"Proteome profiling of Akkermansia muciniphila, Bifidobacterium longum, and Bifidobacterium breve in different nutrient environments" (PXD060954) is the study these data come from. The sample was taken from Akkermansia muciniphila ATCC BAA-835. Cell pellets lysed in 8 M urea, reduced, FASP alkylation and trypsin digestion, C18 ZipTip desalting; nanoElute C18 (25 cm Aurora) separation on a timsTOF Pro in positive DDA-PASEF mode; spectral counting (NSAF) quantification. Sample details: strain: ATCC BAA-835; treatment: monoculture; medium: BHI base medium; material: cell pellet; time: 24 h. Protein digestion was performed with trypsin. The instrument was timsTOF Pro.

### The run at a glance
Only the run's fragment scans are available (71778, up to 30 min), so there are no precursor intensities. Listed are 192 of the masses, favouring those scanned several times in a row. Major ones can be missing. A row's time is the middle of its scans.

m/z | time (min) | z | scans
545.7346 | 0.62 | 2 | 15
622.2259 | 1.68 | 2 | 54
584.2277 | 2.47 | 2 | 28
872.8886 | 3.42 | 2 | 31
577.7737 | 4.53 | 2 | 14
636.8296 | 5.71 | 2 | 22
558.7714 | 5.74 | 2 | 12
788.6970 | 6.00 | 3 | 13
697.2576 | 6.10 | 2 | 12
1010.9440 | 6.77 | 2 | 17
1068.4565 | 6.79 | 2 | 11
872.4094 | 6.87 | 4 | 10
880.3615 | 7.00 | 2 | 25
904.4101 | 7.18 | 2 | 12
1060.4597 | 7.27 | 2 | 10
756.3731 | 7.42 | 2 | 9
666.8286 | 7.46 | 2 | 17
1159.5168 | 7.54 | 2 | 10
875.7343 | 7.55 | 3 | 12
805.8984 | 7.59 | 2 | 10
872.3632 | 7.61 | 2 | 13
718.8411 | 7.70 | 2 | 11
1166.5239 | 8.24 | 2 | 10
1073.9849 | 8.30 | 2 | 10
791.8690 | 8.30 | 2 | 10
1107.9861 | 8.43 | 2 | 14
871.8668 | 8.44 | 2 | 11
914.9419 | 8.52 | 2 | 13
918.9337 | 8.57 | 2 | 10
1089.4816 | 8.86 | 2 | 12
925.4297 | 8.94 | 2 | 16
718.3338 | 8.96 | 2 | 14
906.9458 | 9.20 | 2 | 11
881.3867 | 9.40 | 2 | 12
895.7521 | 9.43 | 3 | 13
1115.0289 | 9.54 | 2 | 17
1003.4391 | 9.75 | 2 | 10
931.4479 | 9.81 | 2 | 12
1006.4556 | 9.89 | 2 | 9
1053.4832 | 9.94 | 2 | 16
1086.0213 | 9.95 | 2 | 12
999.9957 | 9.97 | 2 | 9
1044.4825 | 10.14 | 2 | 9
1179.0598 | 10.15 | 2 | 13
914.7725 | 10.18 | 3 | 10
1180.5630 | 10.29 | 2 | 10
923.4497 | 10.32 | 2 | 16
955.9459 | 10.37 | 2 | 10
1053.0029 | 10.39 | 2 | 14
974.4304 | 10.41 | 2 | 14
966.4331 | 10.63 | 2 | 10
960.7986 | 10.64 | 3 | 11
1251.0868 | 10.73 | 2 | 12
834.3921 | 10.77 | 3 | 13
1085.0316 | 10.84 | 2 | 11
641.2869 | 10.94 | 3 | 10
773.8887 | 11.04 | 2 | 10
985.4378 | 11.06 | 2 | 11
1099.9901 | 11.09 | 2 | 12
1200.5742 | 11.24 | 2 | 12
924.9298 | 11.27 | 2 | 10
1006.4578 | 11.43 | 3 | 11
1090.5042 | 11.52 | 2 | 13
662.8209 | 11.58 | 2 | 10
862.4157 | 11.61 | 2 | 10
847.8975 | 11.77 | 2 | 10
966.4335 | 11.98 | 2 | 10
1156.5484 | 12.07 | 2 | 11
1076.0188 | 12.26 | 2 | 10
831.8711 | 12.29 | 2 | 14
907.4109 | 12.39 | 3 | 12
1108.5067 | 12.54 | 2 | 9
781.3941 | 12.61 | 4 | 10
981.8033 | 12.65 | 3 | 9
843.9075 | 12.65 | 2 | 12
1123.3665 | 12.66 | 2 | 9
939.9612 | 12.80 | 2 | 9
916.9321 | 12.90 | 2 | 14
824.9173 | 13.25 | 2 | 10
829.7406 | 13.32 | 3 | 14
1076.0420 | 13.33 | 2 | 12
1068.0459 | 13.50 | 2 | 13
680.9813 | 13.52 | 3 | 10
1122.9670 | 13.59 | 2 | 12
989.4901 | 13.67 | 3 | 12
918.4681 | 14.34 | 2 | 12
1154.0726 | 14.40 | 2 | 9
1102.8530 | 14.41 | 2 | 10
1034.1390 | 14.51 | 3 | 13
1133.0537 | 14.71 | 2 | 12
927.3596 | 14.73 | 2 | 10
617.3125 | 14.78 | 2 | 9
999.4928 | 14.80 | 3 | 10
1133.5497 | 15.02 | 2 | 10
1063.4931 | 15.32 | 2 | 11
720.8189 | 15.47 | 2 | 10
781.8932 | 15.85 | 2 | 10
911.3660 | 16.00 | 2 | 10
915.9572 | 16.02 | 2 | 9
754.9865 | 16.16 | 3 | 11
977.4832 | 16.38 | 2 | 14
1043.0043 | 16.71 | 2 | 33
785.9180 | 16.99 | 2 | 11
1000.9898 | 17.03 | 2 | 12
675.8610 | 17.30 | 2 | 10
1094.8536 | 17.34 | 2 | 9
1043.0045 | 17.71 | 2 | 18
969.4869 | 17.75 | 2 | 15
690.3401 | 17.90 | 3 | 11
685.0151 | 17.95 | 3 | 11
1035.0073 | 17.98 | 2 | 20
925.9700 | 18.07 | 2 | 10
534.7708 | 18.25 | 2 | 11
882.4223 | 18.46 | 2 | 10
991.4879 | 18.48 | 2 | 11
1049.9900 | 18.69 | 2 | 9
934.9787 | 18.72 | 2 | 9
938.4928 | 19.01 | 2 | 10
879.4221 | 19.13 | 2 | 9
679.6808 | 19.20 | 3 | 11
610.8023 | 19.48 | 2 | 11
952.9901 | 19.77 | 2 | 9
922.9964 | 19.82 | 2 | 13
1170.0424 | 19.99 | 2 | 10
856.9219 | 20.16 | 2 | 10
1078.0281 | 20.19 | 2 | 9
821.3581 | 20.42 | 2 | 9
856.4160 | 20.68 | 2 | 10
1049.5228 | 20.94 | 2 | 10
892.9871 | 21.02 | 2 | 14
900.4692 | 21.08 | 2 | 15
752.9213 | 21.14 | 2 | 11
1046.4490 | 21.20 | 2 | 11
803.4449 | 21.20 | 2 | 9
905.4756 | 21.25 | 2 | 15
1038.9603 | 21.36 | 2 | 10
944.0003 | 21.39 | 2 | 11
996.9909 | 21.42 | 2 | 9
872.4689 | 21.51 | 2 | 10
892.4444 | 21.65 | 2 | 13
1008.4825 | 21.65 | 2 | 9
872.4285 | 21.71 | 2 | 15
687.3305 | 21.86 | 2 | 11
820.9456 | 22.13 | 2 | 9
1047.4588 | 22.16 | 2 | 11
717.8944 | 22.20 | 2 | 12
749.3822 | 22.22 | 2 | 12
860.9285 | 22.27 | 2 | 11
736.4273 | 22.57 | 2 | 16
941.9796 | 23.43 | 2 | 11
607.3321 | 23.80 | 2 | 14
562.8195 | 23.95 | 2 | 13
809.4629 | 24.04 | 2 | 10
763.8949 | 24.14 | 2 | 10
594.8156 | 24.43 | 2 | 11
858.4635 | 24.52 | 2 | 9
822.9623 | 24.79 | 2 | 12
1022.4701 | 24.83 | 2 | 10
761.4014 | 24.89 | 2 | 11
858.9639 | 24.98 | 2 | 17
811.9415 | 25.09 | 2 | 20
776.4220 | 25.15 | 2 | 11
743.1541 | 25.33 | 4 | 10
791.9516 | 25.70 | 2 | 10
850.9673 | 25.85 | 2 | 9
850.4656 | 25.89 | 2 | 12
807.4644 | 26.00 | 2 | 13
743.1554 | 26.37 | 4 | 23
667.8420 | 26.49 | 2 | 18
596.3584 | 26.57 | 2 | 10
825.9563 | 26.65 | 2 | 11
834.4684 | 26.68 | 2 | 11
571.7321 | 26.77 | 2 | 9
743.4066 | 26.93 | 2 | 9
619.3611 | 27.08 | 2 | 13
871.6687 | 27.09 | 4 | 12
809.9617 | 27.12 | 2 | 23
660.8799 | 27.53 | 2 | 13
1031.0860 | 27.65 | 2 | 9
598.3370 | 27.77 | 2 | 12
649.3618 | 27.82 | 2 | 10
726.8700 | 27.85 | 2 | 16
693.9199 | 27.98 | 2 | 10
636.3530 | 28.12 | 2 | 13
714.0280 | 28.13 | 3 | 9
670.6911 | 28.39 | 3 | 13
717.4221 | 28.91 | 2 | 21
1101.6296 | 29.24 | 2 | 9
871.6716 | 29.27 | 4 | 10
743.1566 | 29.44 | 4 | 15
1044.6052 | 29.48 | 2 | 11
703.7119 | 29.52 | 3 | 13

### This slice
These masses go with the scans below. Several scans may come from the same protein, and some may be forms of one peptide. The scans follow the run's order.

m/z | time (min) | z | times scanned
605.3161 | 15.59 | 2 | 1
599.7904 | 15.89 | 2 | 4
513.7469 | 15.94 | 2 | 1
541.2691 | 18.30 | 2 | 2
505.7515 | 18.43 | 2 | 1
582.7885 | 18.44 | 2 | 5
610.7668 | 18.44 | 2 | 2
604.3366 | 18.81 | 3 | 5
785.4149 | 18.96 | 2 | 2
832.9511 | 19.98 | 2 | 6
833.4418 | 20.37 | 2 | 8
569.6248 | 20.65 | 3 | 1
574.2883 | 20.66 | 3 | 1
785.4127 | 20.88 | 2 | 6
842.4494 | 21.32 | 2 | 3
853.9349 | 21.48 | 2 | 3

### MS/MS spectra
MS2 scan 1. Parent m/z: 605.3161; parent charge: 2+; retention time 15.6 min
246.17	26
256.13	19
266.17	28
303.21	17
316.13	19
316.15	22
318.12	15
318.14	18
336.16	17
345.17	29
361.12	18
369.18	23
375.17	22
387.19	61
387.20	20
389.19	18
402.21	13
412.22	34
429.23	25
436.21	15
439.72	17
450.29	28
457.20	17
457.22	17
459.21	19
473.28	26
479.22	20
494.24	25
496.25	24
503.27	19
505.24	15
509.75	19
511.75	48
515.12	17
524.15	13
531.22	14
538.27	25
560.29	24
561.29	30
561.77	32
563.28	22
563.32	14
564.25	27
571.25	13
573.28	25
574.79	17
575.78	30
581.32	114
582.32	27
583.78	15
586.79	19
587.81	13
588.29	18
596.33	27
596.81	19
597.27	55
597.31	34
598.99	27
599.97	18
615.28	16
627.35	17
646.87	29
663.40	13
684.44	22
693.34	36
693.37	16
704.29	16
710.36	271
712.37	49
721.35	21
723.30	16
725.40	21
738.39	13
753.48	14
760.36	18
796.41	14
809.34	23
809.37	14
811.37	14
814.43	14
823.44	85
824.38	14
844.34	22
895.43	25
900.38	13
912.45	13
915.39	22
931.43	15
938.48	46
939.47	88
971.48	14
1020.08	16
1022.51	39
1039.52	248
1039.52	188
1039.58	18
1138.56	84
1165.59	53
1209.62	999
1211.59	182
Matched peaks: [(450.29, "y3"), (581.32, "y4"), (710.36, "y5"), (823.44, "y6"), (412.22, "y6^2"), (938.48, "y7"), (1039.52, "y8"), (387.19, "b4"), (760.36, "b7"), (693.34, "y5-NH3"), (1022.51, "y8-NH3"), (511.75, "y8-NH3^2"), (561.29, "y9-NH3^2"), (369.18, "b4-H2O"), (596.81, "p-NH3^2"), (1209.62, "p"), (429.23, "internal VTDI"), (459.21, "internal TDIE")]
Assignment: AVTDIEMFRK
How sure: 0.99

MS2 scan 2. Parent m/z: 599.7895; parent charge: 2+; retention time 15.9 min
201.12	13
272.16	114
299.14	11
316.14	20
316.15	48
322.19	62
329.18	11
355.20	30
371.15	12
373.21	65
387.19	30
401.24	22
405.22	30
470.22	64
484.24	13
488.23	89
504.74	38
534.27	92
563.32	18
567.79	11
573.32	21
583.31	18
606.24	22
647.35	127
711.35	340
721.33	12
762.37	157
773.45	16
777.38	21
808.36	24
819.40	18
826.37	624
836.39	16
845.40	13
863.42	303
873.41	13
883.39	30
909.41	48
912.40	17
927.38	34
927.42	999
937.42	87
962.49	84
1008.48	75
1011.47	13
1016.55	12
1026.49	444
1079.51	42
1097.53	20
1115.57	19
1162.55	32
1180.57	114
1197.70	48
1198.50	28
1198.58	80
Matched peaks: [(322.19, "y2"), (711.35, "y5"), (826.37, "y6"), (927.42, "y7"), (1026.49, "y8"), (1097.53, "y9"), (272.16, "b3"), (373.21, "b4"), (488.23, "b5"), (405.22, "y3-CH4SO"), (534.27, "y4-CH4SO"), (647.35, "y5-CH4SO"), (762.37, "y6-CH4SO"), (808.36, "y6-H2O"), (863.42, "y7-CH4SO"), (909.41, "y7-H2O"), (962.49, "y8-CH4SO"), (1008.48, "y8-H2O"), (504.74, "y8-H2O^2"), (1079.51, "y9-H2O"), (355.20, "b4-H2O"), (470.22, "b5-H2O"), (583.31, "b6-H2O"), (567.79, "p-CH4SO^2"), (1198.58, "p"), (316.15, "internal VTD")]
Assignment: TAVTDIEM[Oxidation]FR
How sure: 0.99

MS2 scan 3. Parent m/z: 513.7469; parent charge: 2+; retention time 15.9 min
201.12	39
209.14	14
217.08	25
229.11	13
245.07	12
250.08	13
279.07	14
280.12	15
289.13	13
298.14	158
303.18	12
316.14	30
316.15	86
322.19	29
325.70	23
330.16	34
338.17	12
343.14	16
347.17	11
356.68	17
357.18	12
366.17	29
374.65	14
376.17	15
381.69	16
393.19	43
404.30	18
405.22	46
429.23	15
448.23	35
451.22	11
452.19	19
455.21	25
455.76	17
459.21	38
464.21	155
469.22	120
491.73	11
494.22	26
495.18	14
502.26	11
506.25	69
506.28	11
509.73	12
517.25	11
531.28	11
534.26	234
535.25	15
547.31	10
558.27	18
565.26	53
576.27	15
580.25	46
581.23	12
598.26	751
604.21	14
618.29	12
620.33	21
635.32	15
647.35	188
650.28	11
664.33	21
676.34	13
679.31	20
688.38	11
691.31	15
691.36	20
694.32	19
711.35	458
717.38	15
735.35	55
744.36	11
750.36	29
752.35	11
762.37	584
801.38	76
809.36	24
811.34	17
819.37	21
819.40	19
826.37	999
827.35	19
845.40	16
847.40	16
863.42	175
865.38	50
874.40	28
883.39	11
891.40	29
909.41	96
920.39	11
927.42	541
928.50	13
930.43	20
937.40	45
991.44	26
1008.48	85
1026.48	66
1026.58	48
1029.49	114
Relative to scan 2, the neutral mass is about 172.09 Da lighter. Shared peaks include that scan's y2, y5, y6 and y7. Moved by the same mass: scan 2's b4 to 201.12 (b2 here), b5 to 316.15 (b3 here).
Matched peaks: [(322.19, "y2"), (469.22, "y3"), (598.26, "y4"), (711.35, "y5"), (826.37, "y6"), (927.42, "y7"), (464.21, "y7^2"), (201.12, "b2"), (316.15, "b3"), (429.23, "b4"), (558.27, "b5"), (405.22, "y3-CH4SO"), (452.19, "y3-NH3"), (534.26, "y4-CH4SO"), (580.25, "y4-H2O"), (581.23, "y4-NH3"), (647.35, "y5-CH4SO"), (694.32, "y5-NH3"), (347.17, "y5-H2O^2"), (762.37, "y6-CH4SO"), (809.36, "y6-NH3"), (863.42, "y7-CH4SO"), (909.41, "y7-H2O"), (455.21, "y7-H2O^2"), (298.14, "b3-H2O"), (1026.48, "p"), (217.08, "internal TD"), (330.16, "internal TDI"), (459.21, "internal TDIE")]
Assignment: VTDIEM[Oxidation]FR
How sure: 0.99

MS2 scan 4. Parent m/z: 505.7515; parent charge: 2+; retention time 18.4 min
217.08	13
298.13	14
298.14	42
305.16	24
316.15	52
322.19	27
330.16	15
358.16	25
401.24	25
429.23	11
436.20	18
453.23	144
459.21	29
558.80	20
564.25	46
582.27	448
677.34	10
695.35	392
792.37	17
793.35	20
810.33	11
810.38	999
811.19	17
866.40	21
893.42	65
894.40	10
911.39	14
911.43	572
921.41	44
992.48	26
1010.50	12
Relative to scan 3, the neutral mass is about 15.99 Da lighter. Recurring here: that scan's b3, b4 and y2. Shifted by that mass: that scan's y3 to 453.23, y4 to 582.27, y5 to 695.35, y6 to 810.38, y7 to 911.43.
Matched peaks: [(322.19, "y2"), (453.23, "y3"), (582.27, "y4"), (695.35, "y5"), (810.38, "y6"), (911.43, "y7"), (316.15, "b3"), (429.23, "b4"), (305.16, "y2-NH3"), (436.20, "y3-NH3"), (677.34, "y5-H2O"), (792.37, "y6-H2O"), (793.35, "y6-NH3"), (893.42, "y7-H2O"), (894.40, "y7-NH3"), (298.14, "b3-H2O"), (401.24, "a4"), (1010.50, "p"), (217.08, "internal TD"), (330.16, "internal TDI"), (358.16, "internal DIE"), (459.21, "internal TDIE")]
Assignment: VTDIEMFR
How sure: 0.99

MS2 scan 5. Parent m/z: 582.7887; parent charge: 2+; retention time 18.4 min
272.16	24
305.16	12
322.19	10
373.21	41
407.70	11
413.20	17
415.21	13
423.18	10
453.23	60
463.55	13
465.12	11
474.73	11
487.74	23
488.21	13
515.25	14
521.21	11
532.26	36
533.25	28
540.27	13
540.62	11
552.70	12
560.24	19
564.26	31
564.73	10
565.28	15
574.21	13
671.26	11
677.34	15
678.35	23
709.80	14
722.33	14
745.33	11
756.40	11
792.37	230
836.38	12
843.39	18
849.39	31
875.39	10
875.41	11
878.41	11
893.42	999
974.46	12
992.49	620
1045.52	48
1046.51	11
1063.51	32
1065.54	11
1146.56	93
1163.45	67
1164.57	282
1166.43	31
Relative to scan 2, this peptide measures about 34.00 Da lighter. Shared peaks include that scan's b3, b4 and y2. Moved by the same mass: that scan's y5 to 677.34, y6 to 792.37, y7 to 893.42, y8 to 992.49, y9 to 1063.51.
Matched peaks: [(322.19, "y2"), (453.23, "y3"), (564.26, "y4"), (677.34, "y5"), (792.37, "y6"), (893.42, "y7"), (992.49, "y8"), (1063.51, "y9"), (532.26, "y9^2"), (272.16, "b3"), (373.21, "b4"), (843.39, "b8"), (305.16, "y2-NH3"), (875.41, "y7-H2O"), (974.46, "y8-H2O"), (487.74, "y8-H2O^2"), (1045.52, "y9-H2O"), (1164.57, "p")]
Assignment: TAVTDIE[Dehydrated]MFR
How sure: 0.80
Other possibilities: TAVTD[Dehydrated]IEMFR 0.05
The peaks do not settle the modification site.

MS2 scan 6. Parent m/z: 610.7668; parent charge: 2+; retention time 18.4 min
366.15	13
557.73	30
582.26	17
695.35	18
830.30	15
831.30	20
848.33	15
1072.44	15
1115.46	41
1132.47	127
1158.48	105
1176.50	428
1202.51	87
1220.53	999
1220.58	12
Matched peaks: [(582.26, "y4"), (695.35, "y5"), (848.33, "y6"), (830.30, "y6-H2O"), (831.30, "y6-NH3"), (1220.53, "p")]
Assignment: TAVTDIEMFR plus a calcium ion in place of two protons (+37.947 Da), site not determined
How sure: 0.40
Other possibilities: other 0.60

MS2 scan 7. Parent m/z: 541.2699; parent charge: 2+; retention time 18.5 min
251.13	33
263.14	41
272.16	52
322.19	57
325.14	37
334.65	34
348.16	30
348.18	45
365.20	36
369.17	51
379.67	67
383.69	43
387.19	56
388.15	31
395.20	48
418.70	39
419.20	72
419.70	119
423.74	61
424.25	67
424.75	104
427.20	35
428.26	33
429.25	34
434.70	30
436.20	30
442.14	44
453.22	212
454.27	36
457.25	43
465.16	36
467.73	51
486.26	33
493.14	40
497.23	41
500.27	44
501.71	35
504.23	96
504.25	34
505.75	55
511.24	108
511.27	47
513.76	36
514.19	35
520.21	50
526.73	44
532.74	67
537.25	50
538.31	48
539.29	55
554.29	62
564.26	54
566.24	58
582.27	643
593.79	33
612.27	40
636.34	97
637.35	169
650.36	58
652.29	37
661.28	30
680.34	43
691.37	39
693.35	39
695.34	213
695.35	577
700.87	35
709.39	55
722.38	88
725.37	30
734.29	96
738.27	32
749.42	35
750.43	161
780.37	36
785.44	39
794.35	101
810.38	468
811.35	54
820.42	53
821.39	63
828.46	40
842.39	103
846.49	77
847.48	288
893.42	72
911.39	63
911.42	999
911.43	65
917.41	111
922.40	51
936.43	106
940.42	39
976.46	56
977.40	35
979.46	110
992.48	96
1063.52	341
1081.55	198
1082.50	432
Against scan 4, this peptide measures about 71.04 Da heavier. Shared peaks include that scan's y2, y3, y4, y5, y6 and y7. Moved by the same mass: scan 4's b3 to 387.19 (b4 here), b4 to 500.27 (b5 here).
Matched peaks: [(322.19, "y2"), (453.22, "y3"), (582.27, "y4"), (695.35, "y5"), (348.18, "y5^2"), (810.38, "y6"), (911.43, "y7"), (505.75, "y8^2"), (272.16, "b3"), (387.19, "b4"), (500.27, "b5"), (436.20, "y3-NH3"), (564.26, "y4-H2O"), (893.42, "y7-H2O"), (992.48, "y8-H2O"), (369.17, "b4-H2O")]
Assignment: AVTDIEMFR
How sure: 0.99

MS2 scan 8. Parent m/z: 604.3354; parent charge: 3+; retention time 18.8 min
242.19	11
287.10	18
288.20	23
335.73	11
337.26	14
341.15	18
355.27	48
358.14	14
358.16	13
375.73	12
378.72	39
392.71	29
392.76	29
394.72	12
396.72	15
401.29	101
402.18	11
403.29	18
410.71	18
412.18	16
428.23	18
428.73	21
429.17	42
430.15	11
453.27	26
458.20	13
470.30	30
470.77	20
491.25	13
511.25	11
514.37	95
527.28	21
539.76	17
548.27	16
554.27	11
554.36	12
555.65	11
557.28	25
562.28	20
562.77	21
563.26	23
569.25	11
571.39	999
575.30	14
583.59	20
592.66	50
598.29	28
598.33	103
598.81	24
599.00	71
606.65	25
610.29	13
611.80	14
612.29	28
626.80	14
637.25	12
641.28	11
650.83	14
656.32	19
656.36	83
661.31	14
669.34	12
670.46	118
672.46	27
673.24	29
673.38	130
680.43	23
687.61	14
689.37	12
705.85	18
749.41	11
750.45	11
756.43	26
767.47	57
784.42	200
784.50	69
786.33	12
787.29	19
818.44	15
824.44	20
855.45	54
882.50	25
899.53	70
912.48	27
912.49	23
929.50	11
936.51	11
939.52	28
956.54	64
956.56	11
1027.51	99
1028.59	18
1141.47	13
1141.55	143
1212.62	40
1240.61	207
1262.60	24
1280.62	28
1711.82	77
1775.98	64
Matched peaks: [(288.20, "y2"), (401.29, "y3"), (514.37, "y4"), (571.39, "y5"), (670.46, "y6"), (335.73, "y6^2"), (784.50, "y7"), (392.76, "y7^2"), (899.53, "y8"), (956.54, "y9"), (242.19, "b2"), (355.27, "b3"), (470.30, "b4"), (656.36, "b6"), (784.42, "b7"), (392.71, "b7^2"), (855.45, "b8"), (428.23, "b8^2"), (912.48, "b9"), (1027.51, "b10"), (1141.55, "b11"), (1240.61, "b12"), (705.85, "b14^2"), (554.36, "y5-NH3"), (767.47, "y7-NH3"), (882.50, "y8-NH3"), (939.52, "y9-NH3"), (337.26, "b3-H2O"), (453.27, "b4-NH3"), (562.28, "b11-H2O^2"), (562.77, "b11-NH3^2"), (611.80, "b12-H2O^2"), (612.29, "b12-NH3^2"), (1280.62, "b13-NH3"), (1212.62, "a12"), (598.33, "p-H2O^3"), (287.10, "internal GDN"), (358.14, "internal AGDN"), (358.16, "internal LDE")]
Assignment: KLLDEGQAGDNVGLLLR
How sure: 0.99

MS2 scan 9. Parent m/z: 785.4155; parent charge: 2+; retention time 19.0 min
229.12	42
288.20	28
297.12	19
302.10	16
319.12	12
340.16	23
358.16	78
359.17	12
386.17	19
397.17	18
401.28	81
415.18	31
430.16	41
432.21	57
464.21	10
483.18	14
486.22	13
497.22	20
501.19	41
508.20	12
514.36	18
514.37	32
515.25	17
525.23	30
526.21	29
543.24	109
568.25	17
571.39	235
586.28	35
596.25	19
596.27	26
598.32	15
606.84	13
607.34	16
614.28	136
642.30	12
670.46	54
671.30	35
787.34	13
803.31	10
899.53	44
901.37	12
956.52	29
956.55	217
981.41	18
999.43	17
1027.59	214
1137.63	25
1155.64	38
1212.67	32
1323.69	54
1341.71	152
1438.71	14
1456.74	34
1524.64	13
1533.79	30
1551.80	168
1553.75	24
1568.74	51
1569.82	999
Compared with scan 8, this peptide measures about 241.17 Da lighter. Shared peaks include scan 8's y2, y3, y4, y5, y6, y8 and y9. Moved by the same mass: scan 8's b8 to 614.28 (b6 here), b9 to 671.30 (b7 here), b12 to 999.43 (b10 here).
Matched peaks: [(288.20, "y2"), (401.28, "y3"), (514.37, "y4"), (571.39, "y5"), (670.46, "y6"), (899.53, "y8"), (956.55, "y9"), (1027.59, "y10"), (1155.64, "y11"), (1212.67, "y12"), (606.84, "y12^2"), (1341.71, "y13"), (1456.74, "y14"), (229.12, "b2"), (358.16, "b3"), (415.18, "b4"), (543.24, "b5"), (614.28, "b6"), (671.30, "b7"), (999.43, "b10"), (1137.63, "y11-H2O"), (598.32, "y12-NH3^2"), (1323.69, "y13-H2O"), (1438.71, "y14-H2O"), (340.16, "b3-H2O"), (397.17, "b4-H2O"), (525.23, "b5-H2O"), (526.21, "b5-NH3"), (596.27, "b6-H2O"), (981.41, "b10-H2O"), (515.25, "a5"), (586.28, "a6"), (1569.82, "p"), (302.10, "internal DEG"), (386.17, "internal EGQA"), (430.16, "internal DEGQ"), (607.34, "y12^2+i")]
Assignment: LDEGQAGDNVGLLLR
How sure: 0.99

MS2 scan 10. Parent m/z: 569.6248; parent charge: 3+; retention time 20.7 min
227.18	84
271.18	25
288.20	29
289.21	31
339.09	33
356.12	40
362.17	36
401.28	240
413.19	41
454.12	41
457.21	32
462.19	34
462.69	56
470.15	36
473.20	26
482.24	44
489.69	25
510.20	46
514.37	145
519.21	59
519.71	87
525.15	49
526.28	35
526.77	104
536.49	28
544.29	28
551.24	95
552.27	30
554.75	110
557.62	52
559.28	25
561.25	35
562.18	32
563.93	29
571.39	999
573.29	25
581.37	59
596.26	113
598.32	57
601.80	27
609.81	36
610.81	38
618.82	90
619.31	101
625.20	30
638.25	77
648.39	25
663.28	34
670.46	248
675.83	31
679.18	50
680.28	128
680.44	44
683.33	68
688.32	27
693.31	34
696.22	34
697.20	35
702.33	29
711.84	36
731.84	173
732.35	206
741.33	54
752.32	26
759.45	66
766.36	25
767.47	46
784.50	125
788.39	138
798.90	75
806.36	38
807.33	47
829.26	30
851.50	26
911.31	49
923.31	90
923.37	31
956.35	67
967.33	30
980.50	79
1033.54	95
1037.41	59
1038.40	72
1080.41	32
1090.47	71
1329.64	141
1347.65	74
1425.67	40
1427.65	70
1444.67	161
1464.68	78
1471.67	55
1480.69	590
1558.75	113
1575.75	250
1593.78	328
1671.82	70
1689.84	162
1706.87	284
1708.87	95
Against scan 8, this peptide measures about 104.13 Da lighter. Shared peaks include scan 8's y2, y3, y4, y5, y6 and y7. Shifted by that mass: that scan's b10 to 923.37 (b9 here), b11 to 1037.41 (b10 here).
Matched peaks: [(288.20, "y2"), (401.28, "y3"), (514.37, "y4"), (571.39, "y5"), (670.46, "y6"), (784.50, "y7"), (980.50, "y9"), (526.28, "y10^2"), (618.82, "y12^2"), (683.33, "y13^2"), (1480.69, "y14"), (1593.78, "y15"), (227.18, "b2"), (923.37, "b9"), (1037.41, "b10"), (271.18, "y2-NH3"), (767.47, "y7-NH3"), (482.24, "y9-NH3^2"), (1033.54, "y10-H2O"), (609.81, "y12-H2O^2"), (1347.65, "y13-H2O"), (731.84, "y14-H2O^2"), (732.35, "y14-NH3^2"), (1575.75, "y15-H2O"), (788.39, "y15-H2O^2"), (766.36, "b8-H2O"), (1706.87, "p")]
Assignment: LLDEGQAGDNVGLLLR with an aluminium ion in place of three protons (+23.958 Da); the site is not settled
How sure: 0.90

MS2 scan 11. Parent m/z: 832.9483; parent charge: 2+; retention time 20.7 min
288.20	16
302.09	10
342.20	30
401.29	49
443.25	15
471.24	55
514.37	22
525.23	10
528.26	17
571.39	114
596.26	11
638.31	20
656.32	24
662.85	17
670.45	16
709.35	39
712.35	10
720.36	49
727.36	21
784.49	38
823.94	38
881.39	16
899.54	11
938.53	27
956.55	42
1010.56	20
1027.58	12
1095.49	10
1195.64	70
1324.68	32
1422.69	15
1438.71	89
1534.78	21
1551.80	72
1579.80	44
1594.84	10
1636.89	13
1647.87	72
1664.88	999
Matched peaks: no ion series assigned
Assignment: no confident match

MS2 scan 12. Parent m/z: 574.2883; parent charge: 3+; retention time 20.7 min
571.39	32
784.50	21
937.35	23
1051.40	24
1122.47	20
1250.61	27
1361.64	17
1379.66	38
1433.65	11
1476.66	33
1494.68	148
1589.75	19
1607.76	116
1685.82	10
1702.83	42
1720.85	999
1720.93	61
Compared with scan 10, the neutral mass is about 13.99 Da heavier. The peaks in common include scan 10's y5 and y7. Shifted by that mass: that scan's b9 to 937.35, b10 to 1051.40, y14 to 1494.68, y15 to 1607.76.
Matched peaks: [(571.39, "y5"), (784.50, "y7"), (1250.61, "y12"), (1379.66, "y13"), (1494.68, "y14"), (1607.76, "y15"), (937.35, "b9"), (1051.40, "b10"), (1433.65, "b14"), (1361.64, "y13-H2O"), (1476.66, "y14-H2O"), (1589.75, "y15-H2O"), (1720.85, "p")]
Assignment: LLDEGQAGDNVGLLLR with a calcium ion in place of two protons (+37.947 Da) (unlocalised)
How sure: 0.90

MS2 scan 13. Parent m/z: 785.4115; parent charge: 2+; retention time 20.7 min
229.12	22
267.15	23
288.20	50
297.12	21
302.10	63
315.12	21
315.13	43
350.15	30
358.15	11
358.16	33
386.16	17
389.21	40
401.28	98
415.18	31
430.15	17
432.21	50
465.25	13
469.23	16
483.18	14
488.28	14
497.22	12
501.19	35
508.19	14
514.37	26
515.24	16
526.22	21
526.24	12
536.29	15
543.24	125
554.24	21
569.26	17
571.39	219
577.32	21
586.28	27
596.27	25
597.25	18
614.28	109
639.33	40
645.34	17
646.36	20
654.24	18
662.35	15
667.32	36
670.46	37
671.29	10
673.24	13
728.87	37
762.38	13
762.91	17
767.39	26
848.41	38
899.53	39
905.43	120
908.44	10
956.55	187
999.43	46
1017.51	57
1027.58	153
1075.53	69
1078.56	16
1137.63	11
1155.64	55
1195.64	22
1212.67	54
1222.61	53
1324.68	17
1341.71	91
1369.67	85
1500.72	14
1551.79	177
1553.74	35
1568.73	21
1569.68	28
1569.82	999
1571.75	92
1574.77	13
Same precursor as scan 9, but 2 min later. Recurring here: that scan's y5, y6, y8, y9, y10, y11, y12 and y13.
Matched peaks: [(288.20, "y2"), (401.28, "y3"), (514.37, "y4"), (571.39, "y5"), (670.46, "y6"), (899.53, "y8"), (956.55, "y9"), (1027.58, "y10"), (1155.64, "y11"), (1212.67, "y12"), (1341.71, "y13"), (728.87, "y14^2"), (229.12, "b2"), (358.16, "b3"), (415.18, "b4"), (543.24, "b5"), (614.28, "b6"), (671.29, "b7"), (999.43, "b10"), (1137.63, "y11-H2O"), (1195.64, "y12-NH3"), (1324.68, "y13-NH3"), (662.35, "y13-H2O^2"), (526.22, "b5-NH3"), (596.27, "b6-H2O"), (597.25, "b6-NH3"), (515.24, "a5"), (586.28, "a6"), (1569.82, "p"), (297.12, "internal EGQ-H2O"), (315.13, "internal EGQ"), (386.16, "internal EGQA"), (430.15, "internal DEGQ")]
Assignment: LDEGQAGDNVGLLLR
How sure: 0.99

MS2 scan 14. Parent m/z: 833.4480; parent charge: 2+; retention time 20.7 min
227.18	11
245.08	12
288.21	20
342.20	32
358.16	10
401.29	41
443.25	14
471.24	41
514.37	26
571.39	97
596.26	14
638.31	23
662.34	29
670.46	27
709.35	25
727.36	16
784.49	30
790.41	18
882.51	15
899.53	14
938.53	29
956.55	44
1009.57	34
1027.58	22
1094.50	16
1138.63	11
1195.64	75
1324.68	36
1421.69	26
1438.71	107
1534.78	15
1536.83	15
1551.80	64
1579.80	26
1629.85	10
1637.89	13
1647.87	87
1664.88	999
Matched peaks: [(288.21, "y2"), (401.29, "y3"), (514.37, "y4"), (571.39, "y5"), (670.46, "y6"), (784.49, "y7"), (899.53, "y8"), (956.55, "y9"), (1027.58, "y10"), (1138.63, "y11"), (1195.64, "y12"), (1324.68, "y13"), (227.18, "b2"), (342.20, "b3"), (471.24, "b4"), (882.51, "y8-NH3"), (938.53, "y9-H2O"), (1009.57, "y10-H2O"), (1421.69, "y14-H2O"), (1534.78, "y15-H2O"), (443.25, "a4"), (358.16, "internal LDE")]
Assignment: LLDEGQ[Ammonia-loss]AGDNVGLLLR
How sure: 0.40
Other possibilities: other 0.60

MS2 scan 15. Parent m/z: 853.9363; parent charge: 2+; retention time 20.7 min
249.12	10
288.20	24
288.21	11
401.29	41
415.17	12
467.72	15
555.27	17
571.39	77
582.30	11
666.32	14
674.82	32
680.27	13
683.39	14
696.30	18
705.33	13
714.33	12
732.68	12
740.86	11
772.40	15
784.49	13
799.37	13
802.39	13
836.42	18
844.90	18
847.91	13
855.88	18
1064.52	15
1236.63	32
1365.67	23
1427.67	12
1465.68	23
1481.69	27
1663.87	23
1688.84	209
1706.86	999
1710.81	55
Matched peaks: [(288.20, "y2"), (401.29, "y3"), (571.39, "y5"), (784.49, "y7"), (1236.63, "y12"), (1365.67, "y13"), (740.86, "y14^2"), (674.82, "y13-NH3^2"), (1706.86, "p")]
Assignment: LLDEGQAGDNVGLLLR, carrying an aluminium ion in place of three protons (+23.958 Da) at an undetermined site
How sure: 0.40
Other possibilities: other 0.60

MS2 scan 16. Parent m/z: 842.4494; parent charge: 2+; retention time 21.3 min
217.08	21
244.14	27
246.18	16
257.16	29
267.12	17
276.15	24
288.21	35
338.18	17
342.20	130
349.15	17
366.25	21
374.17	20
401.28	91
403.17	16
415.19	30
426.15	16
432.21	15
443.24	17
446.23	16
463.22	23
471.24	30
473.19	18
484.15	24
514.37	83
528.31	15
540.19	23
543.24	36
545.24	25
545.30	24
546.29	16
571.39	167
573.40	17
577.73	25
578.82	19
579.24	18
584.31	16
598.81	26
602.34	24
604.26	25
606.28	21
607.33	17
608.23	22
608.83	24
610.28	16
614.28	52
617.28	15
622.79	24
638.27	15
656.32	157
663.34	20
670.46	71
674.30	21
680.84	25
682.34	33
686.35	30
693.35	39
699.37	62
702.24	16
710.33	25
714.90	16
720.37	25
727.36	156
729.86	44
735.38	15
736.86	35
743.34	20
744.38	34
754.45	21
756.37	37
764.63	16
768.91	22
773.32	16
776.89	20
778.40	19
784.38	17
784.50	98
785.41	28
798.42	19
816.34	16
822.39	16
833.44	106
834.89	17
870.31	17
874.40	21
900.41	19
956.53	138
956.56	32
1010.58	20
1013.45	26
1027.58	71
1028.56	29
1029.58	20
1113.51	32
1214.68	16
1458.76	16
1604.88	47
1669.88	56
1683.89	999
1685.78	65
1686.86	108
Matched peaks: [(288.21, "y2"), (401.28, "y3"), (514.37, "y4"), (571.39, "y5"), (670.46, "y6"), (784.50, "y7"), (956.56, "y9"), (1027.58, "y10"), (785.41, "y15^2"), (342.20, "b3"), (471.24, "b4"), (656.32, "b6"), (727.36, "b7"), (784.38, "b8"), (1013.45, "b10"), (720.37, "y14-NH3^2"), (776.89, "y15-NH3^2"), (710.33, "b7-NH3"), (699.37, "a7"), (833.44, "p-NH3^2")]
Assignment: LLDEGQAGDNVGLLLR selected as M+1
How sure: 0.90

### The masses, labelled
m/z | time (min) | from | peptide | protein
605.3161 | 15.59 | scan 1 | AVTDIEMFRK | tuf
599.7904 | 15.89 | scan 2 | TAVTDIEM[Oxidation]FR | tuf
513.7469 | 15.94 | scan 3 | VTDIEM[Oxidation]FR | tuf
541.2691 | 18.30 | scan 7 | AVTDIEMFR | tuf
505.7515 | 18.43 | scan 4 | VTDIEMFR | tuf
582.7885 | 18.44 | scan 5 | TAVTDIE[Dehydrated]MFR (site uncertain) | tuf
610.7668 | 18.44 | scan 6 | TAVTDIEMFR with a calcium ion in place of two protons (+37.947 Da) (unlocalised) (only a guess) | tuf, if the peptide is right
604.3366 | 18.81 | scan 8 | KLLDEGQAGDNVGLLLR | tuf
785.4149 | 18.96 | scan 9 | LDEGQAGDNVGLLLR | tuf
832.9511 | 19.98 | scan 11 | not assigned | -
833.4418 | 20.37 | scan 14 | LLDEGQ[Ammonia-loss]AGDNVGLLLR (only a guess) | tuf, if the peptide is right
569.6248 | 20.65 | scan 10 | LLDEGQAGDNVGLLLR + an aluminium ion in place of three protons (+23.958 Da) (site open) | tuf
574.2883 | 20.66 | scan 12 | LLDEGQAGDNVGLLLR, carrying a calcium ion in place of two protons (+37.947 Da) at an undetermined site | tuf
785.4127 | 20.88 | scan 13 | LDEGQAGDNVGLLLR | tuf
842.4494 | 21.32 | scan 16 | LLDEGQAGDNVGLLLR selected as M+1 | tuf
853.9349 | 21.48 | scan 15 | LLDEGQAGDNVGLLLR and an aluminium ion in place of three protons (+23.958 Da), position not fixed by the fragments (only a guess) | tuf, if the peptide is right

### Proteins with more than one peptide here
- Scans 1, 2, 3, 4, 5, 7, 8, 9, 10, 12, 13 and 16: 7 peptides of Elongation factor Tu (tuf, B2UQY9). These scans cover residues 254-280 of its 394 residues. Scans 6, 14 and 15 may belong here too.